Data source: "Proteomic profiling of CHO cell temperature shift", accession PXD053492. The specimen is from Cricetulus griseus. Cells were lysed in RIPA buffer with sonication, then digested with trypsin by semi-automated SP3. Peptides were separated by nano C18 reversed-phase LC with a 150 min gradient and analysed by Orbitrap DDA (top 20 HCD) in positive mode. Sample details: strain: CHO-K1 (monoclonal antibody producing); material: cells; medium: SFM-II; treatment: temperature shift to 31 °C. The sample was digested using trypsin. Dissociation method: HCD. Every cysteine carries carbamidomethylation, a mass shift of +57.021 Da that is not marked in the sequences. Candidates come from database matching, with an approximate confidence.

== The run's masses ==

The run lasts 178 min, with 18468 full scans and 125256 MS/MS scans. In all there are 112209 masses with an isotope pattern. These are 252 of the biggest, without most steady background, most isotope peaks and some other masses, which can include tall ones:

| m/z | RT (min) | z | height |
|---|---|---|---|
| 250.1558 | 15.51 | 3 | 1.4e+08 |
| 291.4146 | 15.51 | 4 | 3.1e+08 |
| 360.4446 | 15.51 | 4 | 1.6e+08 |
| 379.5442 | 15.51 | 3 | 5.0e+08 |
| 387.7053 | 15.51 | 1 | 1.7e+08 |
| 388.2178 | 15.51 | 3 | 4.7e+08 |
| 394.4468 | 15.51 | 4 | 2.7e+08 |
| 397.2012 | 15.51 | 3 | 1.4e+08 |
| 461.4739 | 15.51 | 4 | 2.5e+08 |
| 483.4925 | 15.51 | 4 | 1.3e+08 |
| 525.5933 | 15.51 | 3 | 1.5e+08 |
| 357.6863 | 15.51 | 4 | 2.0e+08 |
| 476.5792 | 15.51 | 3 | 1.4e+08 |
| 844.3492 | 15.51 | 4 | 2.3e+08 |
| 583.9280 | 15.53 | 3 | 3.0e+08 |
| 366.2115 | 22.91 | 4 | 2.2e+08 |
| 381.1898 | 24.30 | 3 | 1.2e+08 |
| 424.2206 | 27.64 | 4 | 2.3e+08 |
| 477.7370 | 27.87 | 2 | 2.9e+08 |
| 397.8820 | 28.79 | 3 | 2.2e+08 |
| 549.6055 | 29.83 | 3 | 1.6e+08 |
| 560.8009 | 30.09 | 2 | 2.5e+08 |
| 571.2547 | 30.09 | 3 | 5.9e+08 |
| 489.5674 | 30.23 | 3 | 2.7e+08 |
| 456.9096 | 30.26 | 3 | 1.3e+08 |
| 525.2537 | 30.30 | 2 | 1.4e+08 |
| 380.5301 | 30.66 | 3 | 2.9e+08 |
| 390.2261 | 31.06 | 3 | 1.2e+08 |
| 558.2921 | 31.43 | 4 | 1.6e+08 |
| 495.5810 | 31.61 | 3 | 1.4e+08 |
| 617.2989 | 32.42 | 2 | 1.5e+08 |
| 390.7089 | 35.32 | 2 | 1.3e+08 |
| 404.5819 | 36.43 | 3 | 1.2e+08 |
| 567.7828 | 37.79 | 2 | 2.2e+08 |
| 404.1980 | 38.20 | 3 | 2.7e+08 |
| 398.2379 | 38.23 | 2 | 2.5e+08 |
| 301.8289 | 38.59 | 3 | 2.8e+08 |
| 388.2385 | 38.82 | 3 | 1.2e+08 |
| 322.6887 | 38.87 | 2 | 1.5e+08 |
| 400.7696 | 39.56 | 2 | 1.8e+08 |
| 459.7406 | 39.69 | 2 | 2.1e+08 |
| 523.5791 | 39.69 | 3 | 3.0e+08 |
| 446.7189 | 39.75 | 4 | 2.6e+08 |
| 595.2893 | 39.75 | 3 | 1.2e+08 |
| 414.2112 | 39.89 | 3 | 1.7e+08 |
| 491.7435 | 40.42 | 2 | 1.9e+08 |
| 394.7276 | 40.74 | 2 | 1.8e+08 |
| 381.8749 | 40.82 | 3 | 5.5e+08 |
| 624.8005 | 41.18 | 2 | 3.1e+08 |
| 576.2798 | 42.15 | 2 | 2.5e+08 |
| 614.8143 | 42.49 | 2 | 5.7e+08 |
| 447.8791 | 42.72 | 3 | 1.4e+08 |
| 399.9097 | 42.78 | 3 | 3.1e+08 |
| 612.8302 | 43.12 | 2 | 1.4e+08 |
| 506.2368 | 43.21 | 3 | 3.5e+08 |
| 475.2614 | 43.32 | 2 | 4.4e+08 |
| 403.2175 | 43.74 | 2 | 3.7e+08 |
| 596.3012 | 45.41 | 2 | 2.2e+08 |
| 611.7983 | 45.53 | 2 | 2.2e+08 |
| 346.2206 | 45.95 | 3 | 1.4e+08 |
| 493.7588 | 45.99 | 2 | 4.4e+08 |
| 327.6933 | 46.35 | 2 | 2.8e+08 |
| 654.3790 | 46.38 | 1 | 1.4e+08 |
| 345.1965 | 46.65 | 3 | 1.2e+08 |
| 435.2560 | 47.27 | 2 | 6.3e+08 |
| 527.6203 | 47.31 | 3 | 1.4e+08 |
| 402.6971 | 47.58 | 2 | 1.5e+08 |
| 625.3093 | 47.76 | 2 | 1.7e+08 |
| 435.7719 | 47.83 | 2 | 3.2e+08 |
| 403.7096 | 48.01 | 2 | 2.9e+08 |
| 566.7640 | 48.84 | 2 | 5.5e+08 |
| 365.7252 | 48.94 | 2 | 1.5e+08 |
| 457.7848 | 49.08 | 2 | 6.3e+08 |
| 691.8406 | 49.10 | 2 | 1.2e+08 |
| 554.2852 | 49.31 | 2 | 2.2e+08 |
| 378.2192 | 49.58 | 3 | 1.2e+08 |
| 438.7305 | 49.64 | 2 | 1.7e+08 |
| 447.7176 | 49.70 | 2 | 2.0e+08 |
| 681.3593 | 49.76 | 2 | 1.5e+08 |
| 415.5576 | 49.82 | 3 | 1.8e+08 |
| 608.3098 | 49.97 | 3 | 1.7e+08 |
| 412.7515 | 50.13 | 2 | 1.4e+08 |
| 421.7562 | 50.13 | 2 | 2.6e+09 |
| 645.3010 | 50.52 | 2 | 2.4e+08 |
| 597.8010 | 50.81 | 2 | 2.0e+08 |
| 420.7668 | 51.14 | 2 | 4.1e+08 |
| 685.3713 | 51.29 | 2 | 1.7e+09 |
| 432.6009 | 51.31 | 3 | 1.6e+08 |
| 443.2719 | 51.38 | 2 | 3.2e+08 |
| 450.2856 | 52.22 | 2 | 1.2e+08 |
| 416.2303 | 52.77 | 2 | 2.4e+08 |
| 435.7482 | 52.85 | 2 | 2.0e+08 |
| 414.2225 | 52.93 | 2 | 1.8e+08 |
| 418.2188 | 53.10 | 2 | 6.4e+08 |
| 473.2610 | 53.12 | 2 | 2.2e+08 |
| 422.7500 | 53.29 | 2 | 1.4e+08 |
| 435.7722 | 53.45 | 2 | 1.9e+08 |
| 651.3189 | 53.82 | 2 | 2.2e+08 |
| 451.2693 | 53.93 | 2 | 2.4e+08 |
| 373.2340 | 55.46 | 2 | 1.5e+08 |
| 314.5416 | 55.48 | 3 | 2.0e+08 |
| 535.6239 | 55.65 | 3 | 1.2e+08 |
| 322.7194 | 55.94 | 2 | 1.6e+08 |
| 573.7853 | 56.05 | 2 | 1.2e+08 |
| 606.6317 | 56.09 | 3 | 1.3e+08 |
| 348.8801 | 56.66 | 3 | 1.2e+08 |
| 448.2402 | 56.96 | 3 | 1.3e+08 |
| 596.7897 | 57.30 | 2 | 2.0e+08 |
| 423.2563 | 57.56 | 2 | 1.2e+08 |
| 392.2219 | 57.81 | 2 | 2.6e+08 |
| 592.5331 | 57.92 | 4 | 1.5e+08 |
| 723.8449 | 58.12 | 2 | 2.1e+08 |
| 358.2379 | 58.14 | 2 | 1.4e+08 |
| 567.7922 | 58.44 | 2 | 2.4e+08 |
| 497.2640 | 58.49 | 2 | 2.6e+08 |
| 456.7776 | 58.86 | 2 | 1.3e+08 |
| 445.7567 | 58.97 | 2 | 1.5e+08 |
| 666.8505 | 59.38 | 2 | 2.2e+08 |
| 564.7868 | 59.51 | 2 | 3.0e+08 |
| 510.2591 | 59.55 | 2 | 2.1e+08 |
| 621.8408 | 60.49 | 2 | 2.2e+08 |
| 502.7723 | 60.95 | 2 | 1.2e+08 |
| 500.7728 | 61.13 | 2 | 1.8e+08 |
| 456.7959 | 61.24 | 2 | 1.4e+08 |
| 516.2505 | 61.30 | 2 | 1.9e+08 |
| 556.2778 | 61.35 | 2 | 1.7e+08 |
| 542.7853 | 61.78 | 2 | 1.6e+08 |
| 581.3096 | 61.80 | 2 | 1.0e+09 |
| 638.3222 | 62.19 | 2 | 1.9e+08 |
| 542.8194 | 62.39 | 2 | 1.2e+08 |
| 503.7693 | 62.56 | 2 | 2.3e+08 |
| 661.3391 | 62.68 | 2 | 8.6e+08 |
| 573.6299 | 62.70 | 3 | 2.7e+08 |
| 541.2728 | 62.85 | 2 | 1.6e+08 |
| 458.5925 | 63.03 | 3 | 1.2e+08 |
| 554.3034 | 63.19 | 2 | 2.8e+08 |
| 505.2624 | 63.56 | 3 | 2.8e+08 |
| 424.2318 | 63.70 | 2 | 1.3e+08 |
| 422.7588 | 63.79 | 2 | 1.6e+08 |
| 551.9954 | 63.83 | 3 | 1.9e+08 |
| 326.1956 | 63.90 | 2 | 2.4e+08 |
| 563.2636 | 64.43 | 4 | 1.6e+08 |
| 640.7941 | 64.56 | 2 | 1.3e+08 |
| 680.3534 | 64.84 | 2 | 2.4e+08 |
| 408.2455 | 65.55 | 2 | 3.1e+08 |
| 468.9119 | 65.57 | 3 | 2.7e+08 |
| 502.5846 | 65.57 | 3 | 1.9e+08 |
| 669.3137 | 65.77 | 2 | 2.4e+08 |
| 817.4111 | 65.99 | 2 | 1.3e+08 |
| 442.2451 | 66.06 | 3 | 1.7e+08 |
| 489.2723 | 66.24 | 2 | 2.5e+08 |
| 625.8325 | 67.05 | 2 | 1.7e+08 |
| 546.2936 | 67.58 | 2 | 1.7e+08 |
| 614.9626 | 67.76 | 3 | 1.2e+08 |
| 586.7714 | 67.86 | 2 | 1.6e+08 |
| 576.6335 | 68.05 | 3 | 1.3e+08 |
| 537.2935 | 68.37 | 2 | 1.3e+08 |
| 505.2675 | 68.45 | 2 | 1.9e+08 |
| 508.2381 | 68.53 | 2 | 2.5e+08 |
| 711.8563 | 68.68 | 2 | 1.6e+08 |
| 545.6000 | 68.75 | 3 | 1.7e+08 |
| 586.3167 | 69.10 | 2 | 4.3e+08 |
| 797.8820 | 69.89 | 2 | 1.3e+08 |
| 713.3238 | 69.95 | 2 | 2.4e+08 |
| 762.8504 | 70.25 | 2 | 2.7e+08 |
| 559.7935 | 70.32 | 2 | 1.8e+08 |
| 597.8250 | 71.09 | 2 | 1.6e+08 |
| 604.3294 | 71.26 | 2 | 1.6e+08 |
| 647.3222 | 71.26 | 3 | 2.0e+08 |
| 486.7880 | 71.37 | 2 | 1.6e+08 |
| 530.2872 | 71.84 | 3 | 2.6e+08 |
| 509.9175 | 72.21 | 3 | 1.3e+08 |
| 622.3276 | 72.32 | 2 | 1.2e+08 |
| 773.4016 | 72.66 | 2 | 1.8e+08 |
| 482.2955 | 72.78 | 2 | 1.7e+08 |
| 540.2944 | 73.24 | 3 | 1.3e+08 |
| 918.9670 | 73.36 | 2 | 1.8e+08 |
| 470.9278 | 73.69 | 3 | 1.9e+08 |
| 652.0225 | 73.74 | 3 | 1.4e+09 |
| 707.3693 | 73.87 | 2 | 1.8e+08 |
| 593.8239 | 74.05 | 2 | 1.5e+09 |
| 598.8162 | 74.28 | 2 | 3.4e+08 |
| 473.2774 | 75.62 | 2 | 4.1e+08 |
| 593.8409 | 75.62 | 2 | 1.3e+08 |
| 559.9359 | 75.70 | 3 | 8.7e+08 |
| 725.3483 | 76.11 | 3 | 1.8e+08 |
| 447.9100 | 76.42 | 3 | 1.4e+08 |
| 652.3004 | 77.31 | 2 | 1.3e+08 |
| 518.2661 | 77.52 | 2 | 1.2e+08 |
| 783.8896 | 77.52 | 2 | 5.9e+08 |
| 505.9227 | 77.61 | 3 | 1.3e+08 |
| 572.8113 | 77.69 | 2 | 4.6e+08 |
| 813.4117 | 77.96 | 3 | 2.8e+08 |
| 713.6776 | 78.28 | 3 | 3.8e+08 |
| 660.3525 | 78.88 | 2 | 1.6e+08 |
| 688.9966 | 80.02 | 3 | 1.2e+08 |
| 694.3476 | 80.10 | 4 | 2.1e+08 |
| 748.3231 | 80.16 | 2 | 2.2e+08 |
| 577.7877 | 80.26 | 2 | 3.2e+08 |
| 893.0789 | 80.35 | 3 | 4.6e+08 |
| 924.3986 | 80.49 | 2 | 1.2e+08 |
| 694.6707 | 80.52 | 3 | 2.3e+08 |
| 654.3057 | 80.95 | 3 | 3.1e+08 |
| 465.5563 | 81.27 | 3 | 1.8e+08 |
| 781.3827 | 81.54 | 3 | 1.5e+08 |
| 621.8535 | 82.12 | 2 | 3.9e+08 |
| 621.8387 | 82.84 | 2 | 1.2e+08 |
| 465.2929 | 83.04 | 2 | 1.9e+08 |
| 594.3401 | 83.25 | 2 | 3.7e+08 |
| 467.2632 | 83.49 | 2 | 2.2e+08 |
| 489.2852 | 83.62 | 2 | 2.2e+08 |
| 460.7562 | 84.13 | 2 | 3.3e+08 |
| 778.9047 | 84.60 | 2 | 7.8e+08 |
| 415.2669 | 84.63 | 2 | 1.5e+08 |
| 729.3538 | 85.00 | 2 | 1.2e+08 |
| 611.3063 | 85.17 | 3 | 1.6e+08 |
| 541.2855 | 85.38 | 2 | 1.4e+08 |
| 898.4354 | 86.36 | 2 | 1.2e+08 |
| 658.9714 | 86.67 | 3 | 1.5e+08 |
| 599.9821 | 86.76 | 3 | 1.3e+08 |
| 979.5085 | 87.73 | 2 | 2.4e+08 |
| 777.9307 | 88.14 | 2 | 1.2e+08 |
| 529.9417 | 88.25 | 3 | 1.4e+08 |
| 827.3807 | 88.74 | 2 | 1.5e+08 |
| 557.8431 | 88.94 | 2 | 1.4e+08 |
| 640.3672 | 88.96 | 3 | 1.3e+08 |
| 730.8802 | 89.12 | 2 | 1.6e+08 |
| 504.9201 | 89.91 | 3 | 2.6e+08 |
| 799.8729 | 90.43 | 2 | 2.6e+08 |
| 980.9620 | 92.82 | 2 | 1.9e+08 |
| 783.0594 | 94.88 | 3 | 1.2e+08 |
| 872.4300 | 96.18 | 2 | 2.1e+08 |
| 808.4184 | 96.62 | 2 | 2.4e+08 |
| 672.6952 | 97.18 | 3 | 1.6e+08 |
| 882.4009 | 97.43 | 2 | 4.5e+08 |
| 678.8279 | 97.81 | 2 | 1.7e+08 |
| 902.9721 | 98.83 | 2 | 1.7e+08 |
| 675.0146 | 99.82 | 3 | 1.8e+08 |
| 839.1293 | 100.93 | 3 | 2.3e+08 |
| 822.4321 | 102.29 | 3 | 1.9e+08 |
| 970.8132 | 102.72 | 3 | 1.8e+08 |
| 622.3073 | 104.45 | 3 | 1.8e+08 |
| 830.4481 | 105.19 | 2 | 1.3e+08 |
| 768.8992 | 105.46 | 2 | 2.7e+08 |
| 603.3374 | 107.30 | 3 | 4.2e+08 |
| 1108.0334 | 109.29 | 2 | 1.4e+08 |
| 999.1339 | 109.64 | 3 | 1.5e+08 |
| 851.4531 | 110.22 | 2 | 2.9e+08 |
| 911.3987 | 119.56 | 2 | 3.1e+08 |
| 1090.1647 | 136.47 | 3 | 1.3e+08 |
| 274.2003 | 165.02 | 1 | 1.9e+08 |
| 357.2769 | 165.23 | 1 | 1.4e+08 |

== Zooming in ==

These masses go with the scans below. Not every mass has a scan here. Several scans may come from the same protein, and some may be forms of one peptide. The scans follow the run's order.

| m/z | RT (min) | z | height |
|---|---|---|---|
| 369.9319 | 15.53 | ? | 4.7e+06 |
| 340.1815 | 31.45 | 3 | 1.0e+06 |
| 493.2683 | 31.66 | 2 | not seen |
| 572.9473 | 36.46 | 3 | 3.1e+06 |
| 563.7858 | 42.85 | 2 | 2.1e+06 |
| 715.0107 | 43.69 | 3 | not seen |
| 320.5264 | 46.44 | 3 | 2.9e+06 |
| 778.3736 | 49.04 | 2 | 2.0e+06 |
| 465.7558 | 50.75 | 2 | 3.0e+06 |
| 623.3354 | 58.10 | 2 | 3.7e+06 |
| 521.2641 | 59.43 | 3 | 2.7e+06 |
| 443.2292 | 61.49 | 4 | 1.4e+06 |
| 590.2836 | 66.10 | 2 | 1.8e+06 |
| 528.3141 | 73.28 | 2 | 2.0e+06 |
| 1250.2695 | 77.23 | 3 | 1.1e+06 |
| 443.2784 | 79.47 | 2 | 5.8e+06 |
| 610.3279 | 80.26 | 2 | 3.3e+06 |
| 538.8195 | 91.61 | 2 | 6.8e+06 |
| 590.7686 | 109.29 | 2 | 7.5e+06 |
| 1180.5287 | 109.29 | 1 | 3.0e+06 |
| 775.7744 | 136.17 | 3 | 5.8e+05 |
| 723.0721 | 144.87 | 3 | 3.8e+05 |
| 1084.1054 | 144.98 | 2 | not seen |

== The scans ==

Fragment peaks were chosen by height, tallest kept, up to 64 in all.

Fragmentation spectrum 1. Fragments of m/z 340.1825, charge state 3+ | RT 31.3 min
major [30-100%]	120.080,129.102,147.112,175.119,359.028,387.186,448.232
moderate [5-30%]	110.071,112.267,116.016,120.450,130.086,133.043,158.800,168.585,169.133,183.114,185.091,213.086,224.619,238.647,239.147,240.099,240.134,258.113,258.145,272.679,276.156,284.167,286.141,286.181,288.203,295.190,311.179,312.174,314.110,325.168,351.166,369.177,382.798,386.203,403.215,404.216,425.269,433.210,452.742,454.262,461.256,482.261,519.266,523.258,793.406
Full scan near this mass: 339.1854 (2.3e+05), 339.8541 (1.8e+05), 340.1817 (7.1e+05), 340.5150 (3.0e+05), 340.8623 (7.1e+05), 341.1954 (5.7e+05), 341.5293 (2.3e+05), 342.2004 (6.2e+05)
Matched peaks: 175.119 is y1 +R; 288.203 is y2 +L; 448.232 is y3 +C; 224.619 is y3²⁺; 519.266 is y4 +A; 258.145 is b2 +EK; 387.186 is b3 +E; 240.134 is b2-H2O; 369.177 is b3-H2O; 185.091 is b3-H2O²⁺; 482.261 is b4-H2O; 133.043 is immonium C(cam)
Peptide call: EKELACLR
Estimated confidence: high
From: Anillin (Anln, A0A9J7JNQ8)

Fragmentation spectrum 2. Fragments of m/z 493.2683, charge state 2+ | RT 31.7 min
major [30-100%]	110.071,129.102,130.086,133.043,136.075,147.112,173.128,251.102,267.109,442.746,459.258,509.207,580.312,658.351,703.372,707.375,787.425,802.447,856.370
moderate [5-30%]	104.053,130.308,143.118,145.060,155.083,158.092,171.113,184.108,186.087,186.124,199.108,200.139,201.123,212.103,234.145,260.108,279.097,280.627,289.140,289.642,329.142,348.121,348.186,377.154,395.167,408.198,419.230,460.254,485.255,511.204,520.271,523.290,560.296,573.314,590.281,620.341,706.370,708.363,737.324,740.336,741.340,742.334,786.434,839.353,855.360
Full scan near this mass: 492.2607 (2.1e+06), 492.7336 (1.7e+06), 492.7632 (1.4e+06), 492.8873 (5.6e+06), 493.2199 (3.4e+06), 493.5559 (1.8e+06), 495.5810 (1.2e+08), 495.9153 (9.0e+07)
Matched peaks: 147.112 is y1 +K; 459.258 is y4 +PNT; 560.296 is y5 +T; 787.425 is y7 +NI; 442.746 is y8²⁺ +P; 199.108 is b2 +TP; 129.102 is y1-H2O; 130.086 is y1-NH3; 171.113 is a2
Peptide call: TPNITPNTK
Estimated confidence: medium
From: Anillin (Anln, A0A9J7JNQ8), if the peptide is right
Probably co-isolated: HEQNIDCGGGYVK/3 at m/z 492.89, with 267.109 is b2; 395.167 is b3; 509.207 is b4; 523.290 is y5; 580.312 is y6; 737.324 is b6; 740.336 is y7; 855.360 is y8

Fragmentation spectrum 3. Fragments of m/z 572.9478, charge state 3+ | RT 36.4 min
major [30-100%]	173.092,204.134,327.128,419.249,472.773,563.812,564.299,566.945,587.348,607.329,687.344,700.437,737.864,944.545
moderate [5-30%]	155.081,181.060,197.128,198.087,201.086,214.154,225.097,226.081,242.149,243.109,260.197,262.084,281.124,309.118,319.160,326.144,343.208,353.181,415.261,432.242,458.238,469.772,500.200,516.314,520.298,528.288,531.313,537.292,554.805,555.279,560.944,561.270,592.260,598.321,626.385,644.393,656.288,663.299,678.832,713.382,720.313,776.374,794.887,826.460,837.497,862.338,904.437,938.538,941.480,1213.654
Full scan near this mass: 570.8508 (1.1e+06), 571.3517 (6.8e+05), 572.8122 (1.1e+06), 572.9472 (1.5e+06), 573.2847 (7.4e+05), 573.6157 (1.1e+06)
Matched peaks: 260.197 is y2 +LK; 516.314 is y4 +QQ; 587.348 is y5 +A; 700.437 is y6 +L; 837.497 is y7 +H; 419.249 is y7²⁺; 938.538 is y8 +T; 469.772 is y8²⁺; 520.298 is y9²⁺ +T; 563.812 is y10²⁺ +S; 1213.654 is y11 +S; 607.329 is y11²⁺; 687.344 is y12²⁺ +C; 737.864 is y13²⁺ +T; 794.887 is y14²⁺ +N; 243.109 is b2 +QN; 554.805 is y10-H2O²⁺; 598.321 is y11-H2O²⁺; 678.832 is y12-NH3²⁺; 225.097 is b2-H2O; 226.081 is b2-NH3; 326.144 is b3-H2O; 327.128 is b3-NH3; 862.338 is b8-H2O; 500.200 is b9-H2O²⁺; 592.260 is b11-H2O²⁺; 656.288 is b12-H2O²⁺; 720.313 is b13-H2O²⁺; 566.945 is prec-H2O³⁺; 214.154 is internal-QL-CO; 242.149 is internal-QL; 262.084 is internal-TC
Peptide call: QNTCSSTTHLAQQLK
Estimated confidence: high
From: Anillin (Anln, A0A9J7JNQ8)

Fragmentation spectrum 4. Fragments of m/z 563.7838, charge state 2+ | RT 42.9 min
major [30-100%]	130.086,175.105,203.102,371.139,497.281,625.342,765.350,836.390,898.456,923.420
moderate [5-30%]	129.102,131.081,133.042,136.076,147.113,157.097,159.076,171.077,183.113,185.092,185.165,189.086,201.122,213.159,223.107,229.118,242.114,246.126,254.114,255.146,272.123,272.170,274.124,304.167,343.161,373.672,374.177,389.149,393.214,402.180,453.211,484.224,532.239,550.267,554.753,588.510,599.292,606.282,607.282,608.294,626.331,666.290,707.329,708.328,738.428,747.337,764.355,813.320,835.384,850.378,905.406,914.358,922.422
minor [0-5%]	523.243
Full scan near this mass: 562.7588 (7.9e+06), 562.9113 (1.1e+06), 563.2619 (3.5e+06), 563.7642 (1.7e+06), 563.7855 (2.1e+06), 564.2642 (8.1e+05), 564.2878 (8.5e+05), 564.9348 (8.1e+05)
Matched peaks: 272.170 is y2 +PR; 497.281 is y4 +PQ; 625.342 is y5 +Q; 738.428 is y6 +L; 898.456 is y7 +C; 229.118 is b2 +EV; 389.149 is b3 +C; 255.146 is y2-NH3; 371.139 is b3-H2O; 484.224 is b4-H2O; 201.122 is a2; 402.180 is internal-CLQ; 133.042 is immonium C(cam)
Peptide call: EVCLQPQPR
Estimated confidence: high
From: Anillin (Anln, A0A9J7JNQ8)
Probably co-isolated: TTSAGTGGMWR/2 at m/z 562.76, with 203.102 is b2; 606.282 is y5; 707.329 is y6; 764.355 is y7; 835.384 is y8; 922.422 is y9

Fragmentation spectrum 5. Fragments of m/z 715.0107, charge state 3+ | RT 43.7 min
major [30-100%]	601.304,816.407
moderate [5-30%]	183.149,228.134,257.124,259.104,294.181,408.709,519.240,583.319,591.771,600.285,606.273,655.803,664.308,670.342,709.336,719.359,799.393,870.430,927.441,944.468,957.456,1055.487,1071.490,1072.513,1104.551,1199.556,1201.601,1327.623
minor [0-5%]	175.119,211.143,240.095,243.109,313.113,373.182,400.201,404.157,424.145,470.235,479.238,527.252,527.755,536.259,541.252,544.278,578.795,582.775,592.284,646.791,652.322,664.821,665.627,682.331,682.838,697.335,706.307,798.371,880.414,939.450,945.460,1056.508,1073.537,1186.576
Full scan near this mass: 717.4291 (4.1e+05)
Matched peaks: 519.240 is y5; 606.273 is y6 +S; 719.359 is y7 +L; 816.407 is y8 +P; 408.709 is y8²⁺; 944.468 is y9 +Q; 1072.513 is y10 +Q; 1186.576 is y11 +N; 373.182 is b3 +SRE; 470.235 is b4 +P; 583.319 is b5 +L; 670.342 is b6 +S; 799.393 is b7 +E; 400.201 is b7²⁺; 870.430 is b8 +A; 957.456 is b9 +S; 479.238 is b9²⁺; 1071.490 is b10 +N; 536.259 is b10²⁺; 1199.556 is b11 +Q; 600.285 is b11²⁺; 1327.623 is b12 +Q; 664.308 is b12²⁺; 927.441 is y9-NH3; 1055.487 is y10-NH3; 527.755 is y10-H2O²⁺; 939.450 is b9-H2O; 527.252 is b10-H2O²⁺; 591.771 is b11-NH3²⁺; 655.803 is b12-NH3²⁺; 709.336 is prec-NH3³⁺; 183.149 is internal-PL-CO; 211.143 is internal-PL; 243.109 is internal-NQ; 257.124 is internal-QQ
Peptide call: SREPLSEASNQQPLSGGEEK
Estimated confidence: high
From: Anillin (Anln, A0A9J7JNQ8)

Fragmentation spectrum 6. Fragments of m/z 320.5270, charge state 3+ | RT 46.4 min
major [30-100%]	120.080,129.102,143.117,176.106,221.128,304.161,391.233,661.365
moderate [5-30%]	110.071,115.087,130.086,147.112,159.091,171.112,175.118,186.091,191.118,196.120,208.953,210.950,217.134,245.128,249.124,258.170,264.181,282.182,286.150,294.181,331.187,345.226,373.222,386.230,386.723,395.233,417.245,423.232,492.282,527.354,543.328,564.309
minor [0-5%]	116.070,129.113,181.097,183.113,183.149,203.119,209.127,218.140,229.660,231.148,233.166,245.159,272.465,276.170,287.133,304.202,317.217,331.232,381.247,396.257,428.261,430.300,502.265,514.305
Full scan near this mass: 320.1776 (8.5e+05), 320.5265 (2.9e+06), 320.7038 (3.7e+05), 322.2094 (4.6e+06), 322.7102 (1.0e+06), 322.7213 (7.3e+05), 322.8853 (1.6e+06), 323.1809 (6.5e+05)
Matched peaks: 175.118 is y1 +R; 304.161 is y2 +E; 417.245 is y3 +L; 209.127 is y3²⁺; 564.309 is y4 +F; 661.365 is y5 +P; 331.187 is y5²⁺; 221.128 is y5³⁺; 395.233 is y6²⁺ +K; 171.112 is b2 +GI; 396.257 is b4 +KP; 543.328 is b5 +F; 286.150 is y2-H2O; 287.133 is y2-NH3; 386.230 is y6-H2O²⁺; 386.723 is y6-NH3²⁺; 282.182 is b3-NH3; 143.117 is a2; 217.134 is internal-PF-CO; 245.128 is internal-PF; 373.222 is internal-KPF; 120.080 is immonium F; 129.113 is immonium R
Peptide call: GIKPFLER
Estimated confidence: high
From: Anillin (Anln, A0A9J7JNQ8)

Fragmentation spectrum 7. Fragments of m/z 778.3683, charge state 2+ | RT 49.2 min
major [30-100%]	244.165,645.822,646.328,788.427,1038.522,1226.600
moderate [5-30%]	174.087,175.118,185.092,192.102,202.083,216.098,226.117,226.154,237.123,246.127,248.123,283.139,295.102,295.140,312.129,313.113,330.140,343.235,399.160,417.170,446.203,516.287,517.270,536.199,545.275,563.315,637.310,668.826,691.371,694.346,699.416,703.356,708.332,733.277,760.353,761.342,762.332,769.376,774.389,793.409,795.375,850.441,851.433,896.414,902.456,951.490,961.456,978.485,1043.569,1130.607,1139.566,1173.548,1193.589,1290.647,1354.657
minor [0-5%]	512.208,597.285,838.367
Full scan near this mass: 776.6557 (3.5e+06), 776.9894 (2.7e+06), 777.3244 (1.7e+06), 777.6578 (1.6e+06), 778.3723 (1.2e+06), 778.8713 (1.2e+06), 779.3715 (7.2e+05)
Matched peaks: 244.165 is y2 +PK; 343.235 is y3 +V; 563.315 is y5 +GY; 691.371 is y6 +Q; 788.427 is y7 +P; 951.490 is y8 +Y; 1038.522 is y9 +S; 1139.566 is y10 +T; 1226.600 is y11 +S; 1354.657 is y12 +Q; 202.083 is b2 +NS; 330.140 is b3 +Q; 417.170 is b4 +S; 226.154 is y2-H2O; 668.826 is y12-H2O²⁺; 312.129 is b3-H2O; 313.113 is b3-NH3; 399.160 is b4-H2O; 174.087 is a2; 216.098 is internal-SQ; 226.117 is internal-PQ; 283.139 is internal-PQG; 446.203 is internal-YPQG
Peptide call: NSQSTSYPQGYVPK
Estimated confidence: high
From: Large ribosomal subunit protein bL21m (Mrpl21, G3IEZ6)

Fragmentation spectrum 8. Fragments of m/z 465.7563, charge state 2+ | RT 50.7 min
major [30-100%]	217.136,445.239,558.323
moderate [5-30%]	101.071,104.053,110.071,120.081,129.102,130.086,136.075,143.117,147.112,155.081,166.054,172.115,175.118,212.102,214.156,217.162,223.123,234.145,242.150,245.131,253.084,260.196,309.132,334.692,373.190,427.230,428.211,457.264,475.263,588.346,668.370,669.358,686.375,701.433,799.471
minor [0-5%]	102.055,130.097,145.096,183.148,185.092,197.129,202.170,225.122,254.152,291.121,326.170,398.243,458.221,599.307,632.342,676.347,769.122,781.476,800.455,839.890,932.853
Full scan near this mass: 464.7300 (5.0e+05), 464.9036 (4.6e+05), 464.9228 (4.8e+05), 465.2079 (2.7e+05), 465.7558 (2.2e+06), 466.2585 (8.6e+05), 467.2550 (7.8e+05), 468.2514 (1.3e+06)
Matched peaks: 147.112 is y1 +K; 234.145 is y2 +S; 445.239 is y4 +PN; 223.123 is y4²⁺; 558.323 is y5 +I; 686.375 is y6 +Q; 799.471 is y7 +L; 245.131 is b2 +ML; 373.190 is b3 +Q; 129.102 is y1-H2O; 130.086 is y1-NH3; 427.230 is y4-H2O; 428.211 is y4-NH3; 668.370 is y6-H2O; 669.358 is y6-NH3; 334.692 is y6-H2O²⁺; 217.136 is a2; 212.102 is internal-PN; 214.156 is internal-LQ-CO; 242.150 is internal-LQ; 101.071 is immonium Q; 104.053 is immonium M
Peptide call: MLQIPNSK
Estimated confidence: high
From: Large ribosomal subunit protein bL17m (Mrpl17, G3IDE2)

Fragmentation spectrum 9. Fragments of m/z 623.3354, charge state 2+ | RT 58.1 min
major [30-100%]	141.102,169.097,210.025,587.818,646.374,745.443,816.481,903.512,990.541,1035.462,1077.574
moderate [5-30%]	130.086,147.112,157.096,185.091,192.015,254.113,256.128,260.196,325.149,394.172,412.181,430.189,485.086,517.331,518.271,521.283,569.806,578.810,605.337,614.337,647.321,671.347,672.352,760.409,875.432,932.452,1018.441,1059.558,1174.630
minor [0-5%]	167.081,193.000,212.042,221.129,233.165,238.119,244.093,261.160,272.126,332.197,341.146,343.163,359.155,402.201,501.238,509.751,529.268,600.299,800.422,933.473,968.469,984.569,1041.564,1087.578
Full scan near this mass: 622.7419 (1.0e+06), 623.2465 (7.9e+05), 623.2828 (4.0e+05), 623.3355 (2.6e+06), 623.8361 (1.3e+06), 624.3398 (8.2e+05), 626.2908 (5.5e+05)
Matched peaks: 147.112 is y1 +K; 260.196 is y2 +L; 517.331 is y5 +GSL; 646.374 is y6 +E; 745.443 is y7 +V; 816.481 is y8 +A; 903.512 is y9 +S; 990.541 is y10 +S; 1077.574 is y11 +S; 1174.630 is y12 +P; 587.818 is y12²⁺; 169.097 is b2 +AP; 256.128 is b3 +S; 343.163 is b4 +S; 430.189 is b5 +S; 600.299 is b7 +AV; 130.086 is y1-NH3; 1059.558 is y11-H2O; 578.810 is y12-H2O²⁺; 238.119 is b3-H2O; 325.149 is b4-H2O; 412.181 is b5-H2O; 968.469 is b11-H2O; 141.102 is a2; 614.337 is prec-H2O²⁺; 157.096 is internal-PS-CO; 167.081 is internal-PS-H2O; 185.091 is internal-PS; 254.113 is internal-PSS-H2O; 272.126 is internal-PSS; 359.155 is internal-PSSS
Peptide call: APSSSAVEGSLLK
Estimated confidence: high
From: Anillin (Anln, A0A9J7JNQ8)

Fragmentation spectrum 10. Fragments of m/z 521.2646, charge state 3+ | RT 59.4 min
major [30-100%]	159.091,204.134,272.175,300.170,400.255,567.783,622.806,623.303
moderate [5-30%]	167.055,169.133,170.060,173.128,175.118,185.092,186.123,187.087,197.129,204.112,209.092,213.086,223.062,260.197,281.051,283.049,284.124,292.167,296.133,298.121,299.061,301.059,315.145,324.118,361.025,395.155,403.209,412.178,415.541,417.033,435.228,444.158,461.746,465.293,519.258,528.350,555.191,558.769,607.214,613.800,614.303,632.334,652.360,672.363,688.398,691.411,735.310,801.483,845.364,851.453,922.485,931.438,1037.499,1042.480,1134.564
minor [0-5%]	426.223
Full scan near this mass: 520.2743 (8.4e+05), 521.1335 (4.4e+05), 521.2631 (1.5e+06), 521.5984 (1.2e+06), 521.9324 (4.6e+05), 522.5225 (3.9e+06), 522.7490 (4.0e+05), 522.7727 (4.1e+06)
Matched peaks: 204.134 is y2 +GK; 400.255 is y4 +PV; 528.350 is y5 +K; 691.411 is y6 +Y; 851.453 is y7 +C; 426.223 is y7²⁺; 922.485 is y8 +A; 461.746 is y8²⁺; 1037.499 is y9 +D; 519.258 is y9²⁺; 1134.564 is y10 +P; 567.783 is y10²⁺; 300.170 is b2 +LW; 186.123 is y2-H2O; 558.769 is y10-H2O²⁺; 622.806 is y11-H2O²⁺; 623.303 is y11-NH3²⁺; 272.175 is a2; 169.133 is internal-PV-CO; 185.092 is internal-PD-CO; 197.129 is internal-PV; 213.086 is internal-PD; 284.124 is internal-PDA; 292.167 is internal-YK; 315.145 is internal-WQ; 444.158 is internal-PDAC; 607.214 is internal-PDACY; 735.310 is internal-PDACYK; 159.091 is immonium W
Peptide call: LWQPDACYKPVGK
Estimated confidence: high
From: Anillin (Anln, A0A9J7JNQ8)

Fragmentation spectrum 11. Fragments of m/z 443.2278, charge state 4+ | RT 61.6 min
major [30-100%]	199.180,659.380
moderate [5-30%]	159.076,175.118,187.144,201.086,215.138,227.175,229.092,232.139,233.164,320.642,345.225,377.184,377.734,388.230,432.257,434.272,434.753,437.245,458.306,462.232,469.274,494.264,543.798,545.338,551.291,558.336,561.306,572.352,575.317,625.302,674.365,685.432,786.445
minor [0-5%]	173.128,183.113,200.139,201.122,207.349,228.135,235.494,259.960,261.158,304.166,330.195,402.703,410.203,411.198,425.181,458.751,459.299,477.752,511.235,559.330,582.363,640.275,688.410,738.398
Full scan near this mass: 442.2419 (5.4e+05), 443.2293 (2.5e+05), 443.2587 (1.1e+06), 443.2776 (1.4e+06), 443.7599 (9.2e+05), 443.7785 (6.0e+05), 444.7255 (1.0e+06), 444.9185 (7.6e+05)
Matched peaks: 175.118 is y1 +R; 345.225 is y3 +AV; 432.257 is y4 +S; 545.338 is y5 +L; 659.380 is y7 +GG; 330.195 is y7²⁺; 228.135 is internal-GGL; 411.198 is internal-HSSV
Peptide call: SNLHSSVMASPGGLSAVR
Estimated confidence: fairly high
From: Anillin (Anln, A0A9J7JNQ8)

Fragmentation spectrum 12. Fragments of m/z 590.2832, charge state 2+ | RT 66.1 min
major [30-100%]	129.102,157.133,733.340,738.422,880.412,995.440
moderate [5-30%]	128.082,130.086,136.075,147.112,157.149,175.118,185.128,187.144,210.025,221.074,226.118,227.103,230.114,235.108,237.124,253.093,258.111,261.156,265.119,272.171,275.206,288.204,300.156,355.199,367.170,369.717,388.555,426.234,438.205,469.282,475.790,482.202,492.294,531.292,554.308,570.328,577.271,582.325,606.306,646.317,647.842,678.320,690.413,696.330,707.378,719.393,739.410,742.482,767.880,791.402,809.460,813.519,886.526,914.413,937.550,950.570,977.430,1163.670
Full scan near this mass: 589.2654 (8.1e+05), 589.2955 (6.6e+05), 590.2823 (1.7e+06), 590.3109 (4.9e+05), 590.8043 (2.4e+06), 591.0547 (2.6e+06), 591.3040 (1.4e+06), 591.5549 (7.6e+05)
Matched peaks: 175.118 is y1 +R; 288.204 is y2 +I; 531.292 is y4 +NE; 646.317 is y5 +D; 733.340 is y6 +S; 367.170 is y6²⁺; 880.412 is y7 +F; 995.440 is y8 +D; 185.128 is b2 +AI; 300.156 is b3 +D; 977.430 is y8-H2O; 157.133 is a2
Peptide call: AIDFSDNEIR
Estimated confidence: high
From: Small nuclear ribonucleoprotein polypeptide A' (Snrpa1, A0A3L7HXL1)

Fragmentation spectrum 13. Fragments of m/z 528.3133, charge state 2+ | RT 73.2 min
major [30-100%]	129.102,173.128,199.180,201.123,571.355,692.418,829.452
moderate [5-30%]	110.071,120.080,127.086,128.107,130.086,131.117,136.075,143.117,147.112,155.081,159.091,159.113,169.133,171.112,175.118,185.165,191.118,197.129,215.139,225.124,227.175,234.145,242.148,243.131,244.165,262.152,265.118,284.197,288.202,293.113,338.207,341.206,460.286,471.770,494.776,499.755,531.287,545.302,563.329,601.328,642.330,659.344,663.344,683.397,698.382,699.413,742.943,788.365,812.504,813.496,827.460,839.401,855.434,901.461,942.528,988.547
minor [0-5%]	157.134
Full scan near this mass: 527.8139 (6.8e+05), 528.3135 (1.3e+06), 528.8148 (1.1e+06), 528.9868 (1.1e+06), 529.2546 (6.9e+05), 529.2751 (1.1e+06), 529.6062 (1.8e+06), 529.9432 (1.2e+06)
Matched peaks: 175.118 is y1 +R; 288.202 is y2 +L; 531.287 is y4 +QD; 659.344 is y5 +Q; 829.452 is y7 +GL; 942.528 is y8 +L; 471.770 is y8²⁺; 227.175 is b2 +LL; 284.197 is b3 +G; 199.180 is a2
Peptide call: LLGLQQDLR
Estimated confidence: high
From: Large ribosomal subunit protein bL17m (Mrpl17, G3IDE2)

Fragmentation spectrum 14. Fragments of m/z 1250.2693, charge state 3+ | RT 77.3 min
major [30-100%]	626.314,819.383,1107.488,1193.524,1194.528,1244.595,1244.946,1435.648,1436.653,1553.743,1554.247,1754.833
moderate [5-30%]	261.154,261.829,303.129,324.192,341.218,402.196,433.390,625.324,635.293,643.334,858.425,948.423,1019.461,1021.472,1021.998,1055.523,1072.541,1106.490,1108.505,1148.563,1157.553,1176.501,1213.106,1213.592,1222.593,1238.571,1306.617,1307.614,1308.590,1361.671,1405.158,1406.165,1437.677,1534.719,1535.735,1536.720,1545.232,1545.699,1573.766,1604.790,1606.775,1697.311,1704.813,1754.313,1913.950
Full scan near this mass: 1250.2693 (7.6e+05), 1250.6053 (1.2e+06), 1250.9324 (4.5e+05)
Matched peaks: 261.154 is y2 +NK; 635.293 is y6; 819.383 is y8 +PS; 948.423 is y9 +E; 1019.461 is y10 +A; 1106.490 is y11 +S; 1193.524 is y12 +S; 1306.617 is y13 +I; 1435.648 is y14 +E; 1534.719 is y15 +V; 1405.158 is y27²⁺; 1553.743 is y30²⁺ +PSI; 1704.813 is y33²⁺ +SNT; 1754.313 is y34²⁺ +V; 341.218 is b3 +QIV; 643.334 is b6 +SNT; 1021.998 is b19²⁺; 1157.553 is b22²⁺ +TAV; 1176.501 is y12-NH3; 1545.232 is y30-NH3²⁺; 324.192 is b3-NH3; 625.324 is b6-H2O; 626.314 is b6-NH3; 1148.563 is b22-H2O²⁺; 1213.106 is b23-H2O²⁺; 1213.592 is b23-NH3²⁺; 1244.595 is prec-NH3³⁺; 303.129 is internal-SNT; 402.196 is internal-VSNT; 1194.528 is y12 isotope; 1307.614 is y13 isotope; 1436.653 is y14 isotope; 1554.247 is y30²⁺ isotope
Peptide call: QIVSNTPSISETDKVAEN[Deamidated]QTAVEISSAEPSGSTENK
Estimated confidence: low
Other possibilities: QIVSNTPSISETDKVAENQ[Deamidated]TAVEISSAEPSGSTENK [low]
The peaks do not settle the modification site.
From: Anillin (Anln, A0A9J7JNQ8), if the peptide is right

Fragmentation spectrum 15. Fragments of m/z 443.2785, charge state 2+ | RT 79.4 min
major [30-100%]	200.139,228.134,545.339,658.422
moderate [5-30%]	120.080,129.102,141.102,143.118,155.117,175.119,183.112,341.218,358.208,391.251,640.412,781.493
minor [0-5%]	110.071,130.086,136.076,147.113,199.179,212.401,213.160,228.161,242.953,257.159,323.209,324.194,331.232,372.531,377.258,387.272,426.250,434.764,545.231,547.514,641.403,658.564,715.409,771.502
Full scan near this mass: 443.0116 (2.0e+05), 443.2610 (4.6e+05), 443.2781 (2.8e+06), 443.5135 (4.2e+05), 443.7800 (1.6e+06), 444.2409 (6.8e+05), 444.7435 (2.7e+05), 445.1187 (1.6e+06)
Matched peaks: 175.119 is y1 +R; 387.272 is y3 +LV; 545.339 is y5 +TG; 658.422 is y6 +L; 771.502 is y7 +L; 228.134 is b2 +NL; 341.218 is b3 +L; 257.159 is y2-NH3; 640.412 is y6-H2O; 641.403 is y6-NH3; 377.258 is y7-H2O²⁺; 323.209 is b3-H2O; 324.194 is b3-NH3; 200.139 is a2; 434.764 is prec-NH3²⁺; 213.160 is internal-LV
Peptide call: NLLTGLVR
Estimated confidence: medium
From: Large ribosomal subunit protein bL17m (Mrpl17, G3IDE2), if the peptide is right

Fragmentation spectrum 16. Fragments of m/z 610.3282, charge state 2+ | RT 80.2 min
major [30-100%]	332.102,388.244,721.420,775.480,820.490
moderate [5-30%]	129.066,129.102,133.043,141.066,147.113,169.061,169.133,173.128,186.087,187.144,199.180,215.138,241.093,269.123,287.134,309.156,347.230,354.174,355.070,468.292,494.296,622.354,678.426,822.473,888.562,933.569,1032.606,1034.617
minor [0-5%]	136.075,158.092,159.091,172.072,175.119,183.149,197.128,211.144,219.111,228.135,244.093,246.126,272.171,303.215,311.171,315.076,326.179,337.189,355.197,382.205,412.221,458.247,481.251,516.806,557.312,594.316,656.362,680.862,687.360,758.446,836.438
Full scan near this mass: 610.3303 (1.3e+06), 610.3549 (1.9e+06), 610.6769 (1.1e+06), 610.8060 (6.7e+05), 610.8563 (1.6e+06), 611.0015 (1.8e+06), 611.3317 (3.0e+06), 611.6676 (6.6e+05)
Matched peaks: 175.119 is y1 +R; 272.171 is y2 +P; 468.292 is y4 +PV; 678.426 is y6 +PL; 775.480 is y7 +P; 388.244 is y7²⁺; 888.562 is y8 +L; 172.072 is b2 +GN; 332.102 is b3 +C; 158.092 is y1-NH3; 758.446 is y7-NH3; 315.076 is b3-NH3; 133.043 is immonium C(cam)
Peptide call: GNCLPPLPVPR
Estimated confidence: fairly high
From: Large ribosomal subunit protein bL17m (Mrpl17, G3IDE2)
Probably co-isolated: GQTLVVQFTVK/2 at m/z 610.35, with 147.113 is y1; 186.087 is b2; 287.134 is b3; 347.230 is y3; 494.296 is y4; 622.354 is y5; 721.420 is y6; 820.490 is y7; 933.569 is y8; 1034.617 is y9

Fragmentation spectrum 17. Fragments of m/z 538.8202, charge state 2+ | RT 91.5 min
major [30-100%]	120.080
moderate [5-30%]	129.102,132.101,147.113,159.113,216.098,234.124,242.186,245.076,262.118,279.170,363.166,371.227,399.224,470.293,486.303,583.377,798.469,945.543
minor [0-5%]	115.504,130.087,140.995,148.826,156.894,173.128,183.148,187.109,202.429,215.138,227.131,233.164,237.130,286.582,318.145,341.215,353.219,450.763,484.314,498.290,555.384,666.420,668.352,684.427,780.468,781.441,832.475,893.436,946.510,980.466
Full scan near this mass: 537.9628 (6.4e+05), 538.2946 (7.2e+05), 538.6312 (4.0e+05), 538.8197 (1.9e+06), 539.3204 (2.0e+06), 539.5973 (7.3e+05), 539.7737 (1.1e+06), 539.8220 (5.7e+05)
Matched peaks: 132.101 is y1 +L; 279.170 is y2 +F; 242.186 is b2 +LK; 371.227 is b3 +E; 484.314 is b4 +I; 583.377 is b5 +V; 684.427 is b6 +T; 798.469 is b7 +N; 945.543 is b8 +F; 946.510 is y8-NH3; 353.219 is b3-H2O; 666.420 is b6-H2O; 780.468 is b7-H2O; 781.441 is b7-NH3; 555.384 is a5; 216.098 is internal-TN; 234.124 is internal-NF-CO; 262.118 is internal-NF; 363.166 is internal-TNF; 470.293 is internal-KEIV; 120.080 is immonium F
Peptide call: LKEIVTNFL
Estimated confidence: high
From: ATP synthase subunit alpha (Atp5f1a, A0A061ICE4)

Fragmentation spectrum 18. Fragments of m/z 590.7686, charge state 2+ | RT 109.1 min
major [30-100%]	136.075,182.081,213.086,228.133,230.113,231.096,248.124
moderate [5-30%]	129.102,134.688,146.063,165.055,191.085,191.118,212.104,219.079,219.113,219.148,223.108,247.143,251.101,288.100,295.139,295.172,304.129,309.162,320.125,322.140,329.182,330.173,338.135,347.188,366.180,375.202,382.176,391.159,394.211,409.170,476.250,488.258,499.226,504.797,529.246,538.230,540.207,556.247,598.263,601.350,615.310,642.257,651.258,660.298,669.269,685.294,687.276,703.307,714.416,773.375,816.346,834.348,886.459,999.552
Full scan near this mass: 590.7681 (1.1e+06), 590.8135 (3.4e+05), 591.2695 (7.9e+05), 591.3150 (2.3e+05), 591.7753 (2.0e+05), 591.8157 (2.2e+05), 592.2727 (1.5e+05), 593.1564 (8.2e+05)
Matched peaks: 248.124 is y2 +QT; 347.188 is y3 +V; 219.079 is b2 +MS; 540.207 is b5 +SYA; 687.276 is b6 +F; 834.348 is b7 +F; 230.113 is y2-H2O; 231.096 is y2-NH3; 329.182 is y3-H2O; 476.250 is y4-H2O; 288.100 is b3-H2O; 669.269 is b6-H2O; 816.346 is b7-H2O; 191.085 is a2; 304.129 is internal-SYA-H2O; 320.125 is internal-SSY-H2O; 322.140 is internal-SYA; 338.135 is internal-SSY; 366.180 is internal-AFF; 375.202 is internal-FVQ; 382.176 is internal-YAF; 394.211 is internal-FFV; 409.170 is internal-SSYA; 529.246 is internal-YAFF; 136.075 is immonium Y
Peptide call: MSSYAFFVQT
Estimated confidence: high
From: High mobility group protein B1 (Hmgb1, A0A9J7FX08)

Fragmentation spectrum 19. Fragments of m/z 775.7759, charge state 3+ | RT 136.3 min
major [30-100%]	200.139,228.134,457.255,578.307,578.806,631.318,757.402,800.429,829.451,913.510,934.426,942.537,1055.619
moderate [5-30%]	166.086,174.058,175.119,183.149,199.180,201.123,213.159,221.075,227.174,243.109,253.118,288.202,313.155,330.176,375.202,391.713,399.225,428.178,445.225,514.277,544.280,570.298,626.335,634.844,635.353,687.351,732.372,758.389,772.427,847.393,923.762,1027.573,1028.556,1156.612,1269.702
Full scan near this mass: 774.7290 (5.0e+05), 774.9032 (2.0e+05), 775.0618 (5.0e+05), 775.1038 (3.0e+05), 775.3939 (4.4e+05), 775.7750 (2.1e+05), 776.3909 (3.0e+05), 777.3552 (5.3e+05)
Matched peaks: 175.119 is y1 +R; 288.202 is y2 +L; 330.176 is y5²⁺ +QQD; 772.427 is y6 +L; 829.451 is y7 +G; 942.537 is y8 +L; 1055.619 is y9 +L; 687.351 is b6; 800.429 is b7 +L; 913.510 is b8 +L; 457.255 is b8²⁺; 514.277 is b9²⁺ +N; 578.307 is b10²⁺ +Q; 634.844 is b11²⁺ +L; 391.713 is b7-H2O²⁺; 626.335 is b11-NH3²⁺; 199.180 is internal-LL-CO; 200.139 is internal-NL-CO; 227.174 is internal-LL; 228.134 is internal-NL; 243.109 is internal-NQ; 578.806 is b10²⁺ isotope
Peptide call: RDSNLTLLNQLLLGLQQDLR selected as M+2
Estimated confidence: high
From: Large ribosomal subunit protein bL17m (Mrpl17, G3IDE2)

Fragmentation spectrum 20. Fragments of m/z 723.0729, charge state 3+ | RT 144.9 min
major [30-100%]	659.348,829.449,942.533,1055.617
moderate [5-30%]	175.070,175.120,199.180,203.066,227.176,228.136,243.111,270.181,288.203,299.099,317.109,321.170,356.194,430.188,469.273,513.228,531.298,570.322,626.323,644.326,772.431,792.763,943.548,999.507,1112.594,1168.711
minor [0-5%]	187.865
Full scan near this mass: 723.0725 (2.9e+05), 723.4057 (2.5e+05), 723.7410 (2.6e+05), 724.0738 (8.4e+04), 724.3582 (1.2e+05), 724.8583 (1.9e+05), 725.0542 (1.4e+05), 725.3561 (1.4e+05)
Compared with scan 13, this peptide measures about 1111.58 Da heavier. Recurring here: that scan's y1, y2, y4, y5, y7 and y8.
Matched peaks: 175.120 is y1 +R; 288.203 is y2 +L; 531.298 is y4 +QD; 659.348 is y5 +Q; 772.431 is y6 +L; 829.449 is y7 +G; 942.533 is y8 +L; 1055.617 is y9 +L; 1168.711 is y10 +L; 203.066 is b2 +DS; 317.109 is b3 +N; 430.188 is b4 +L; 644.326 is b6 +TL; 999.507 is b9 +LNQ; 1112.594 is b10 +L; 321.170 is y5-H2O²⁺; 299.099 is b3-H2O; 513.228 is b5-H2O; 626.323 is b6-H2O; 175.070 is a2; 199.180 is internal-LL-CO; 227.176 is internal-LL; 228.136 is internal-NL; 243.111 is internal-NQ; 356.194 is internal-LNQ; 469.273 is internal-LLNQ
Peptide call: DSNLTLLNQLLLGLQQDLR
Estimated confidence: high
From: Large ribosomal subunit protein bL17m (Mrpl17, G3IDE2)

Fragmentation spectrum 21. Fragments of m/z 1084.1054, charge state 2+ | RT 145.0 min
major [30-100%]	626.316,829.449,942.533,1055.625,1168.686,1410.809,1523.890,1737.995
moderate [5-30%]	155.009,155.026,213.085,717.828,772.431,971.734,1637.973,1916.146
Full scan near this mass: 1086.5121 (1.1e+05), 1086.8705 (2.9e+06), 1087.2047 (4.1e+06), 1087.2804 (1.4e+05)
The same neutral mass as scan 20, at another charge and at about the same time. Shared peaks include scan 20's y6, y7, y8, y9 and y10.
Matched peaks: 772.431 is y6; 829.449 is y7 +G; 942.533 is y8 +L; 1055.625 is y9 +L; 1168.686 is y10 +L; 1410.809 is y12 +NQ; 1523.890 is y13 +L; 1737.995 is y15 +TL; 626.316 is b6-H2O
Peptide call: DSNLTLLNQLLLGLQQDLR
Estimated confidence: fairly high
From: Large ribosomal subunit protein bL17m (Mrpl17, G3IDE2)

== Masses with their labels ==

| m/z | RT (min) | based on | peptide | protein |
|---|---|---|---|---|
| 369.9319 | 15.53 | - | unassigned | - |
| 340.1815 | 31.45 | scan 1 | EKELACLR | Anln |
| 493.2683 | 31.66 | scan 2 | TPNITPNTK (uncertain) | Anln, if the peptide is right |
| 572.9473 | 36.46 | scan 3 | QNTCSSTTHLAQQLK | Anln |
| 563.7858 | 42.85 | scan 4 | EVCLQPQPR | Anln |
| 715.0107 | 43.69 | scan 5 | SREPLSEASNQQPLSGGEEK | Anln |
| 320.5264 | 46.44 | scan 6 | GIKPFLER | Anln |
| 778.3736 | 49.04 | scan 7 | NSQSTSYPQGYVPK | Mrpl21 |
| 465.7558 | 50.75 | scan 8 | MLQIPNSK | Mrpl17 |
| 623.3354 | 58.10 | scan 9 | APSSSAVEGSLLK | Anln |
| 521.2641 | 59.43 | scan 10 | LWQPDACYKPVGK | Anln |
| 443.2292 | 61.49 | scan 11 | SNLHSSVMASPGGLSAVR | Anln |
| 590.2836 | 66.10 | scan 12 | AIDFSDNEIR | Snrpa1 |
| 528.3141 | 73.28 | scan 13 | LLGLQQDLR | Mrpl17 |
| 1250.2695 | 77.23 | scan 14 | QIVSNTPSISETDKVAEN[Deamidated]QTAVEISSAEPSGSTENK (only a guess) | Anln, if the peptide is right |
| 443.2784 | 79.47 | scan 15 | NLLTGLVR (uncertain) | Mrpl17, if the peptide is right |
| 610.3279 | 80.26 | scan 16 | GNCLPPLPVPR | Mrpl17 |
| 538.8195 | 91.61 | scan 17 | LKEIVTNFL | Atp5f1a |
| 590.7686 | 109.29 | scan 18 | MSSYAFFVQT | Hmgb1 |
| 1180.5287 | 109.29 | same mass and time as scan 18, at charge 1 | MSSYAFFVQT | Hmgb1 |
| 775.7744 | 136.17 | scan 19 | RDSNLTLLNQLLLGLQQDLR selected as M+2 | Mrpl17 |
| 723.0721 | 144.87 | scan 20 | DSNLTLLNQLLLGLQQDLR | Mrpl17 |
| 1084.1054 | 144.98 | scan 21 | DSNLTLLNQLLLGLQQDLR | Mrpl17 |

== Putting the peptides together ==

- Scans 1, 3, 4, 5, 6, 9, 10 and 11: 8 peptides of Anillin (Anln, A0A9J7JNQ8). These scans cover residues 40-59, 271-283, 350-358, 368-375, 413-427, 431-438, 915-932 and 1126-1138 of its 1139 residues. Scans 2 and 14 may belong here too.
- Scans 8, 13, 16, 19, 20 and 21: 5 peptides of Large ribosomal subunit protein bL17m (Mrpl17, G3IDE2). These scans cover residues 107-114 and 128-158 of its 176 residues. Scan 15 may belong here too.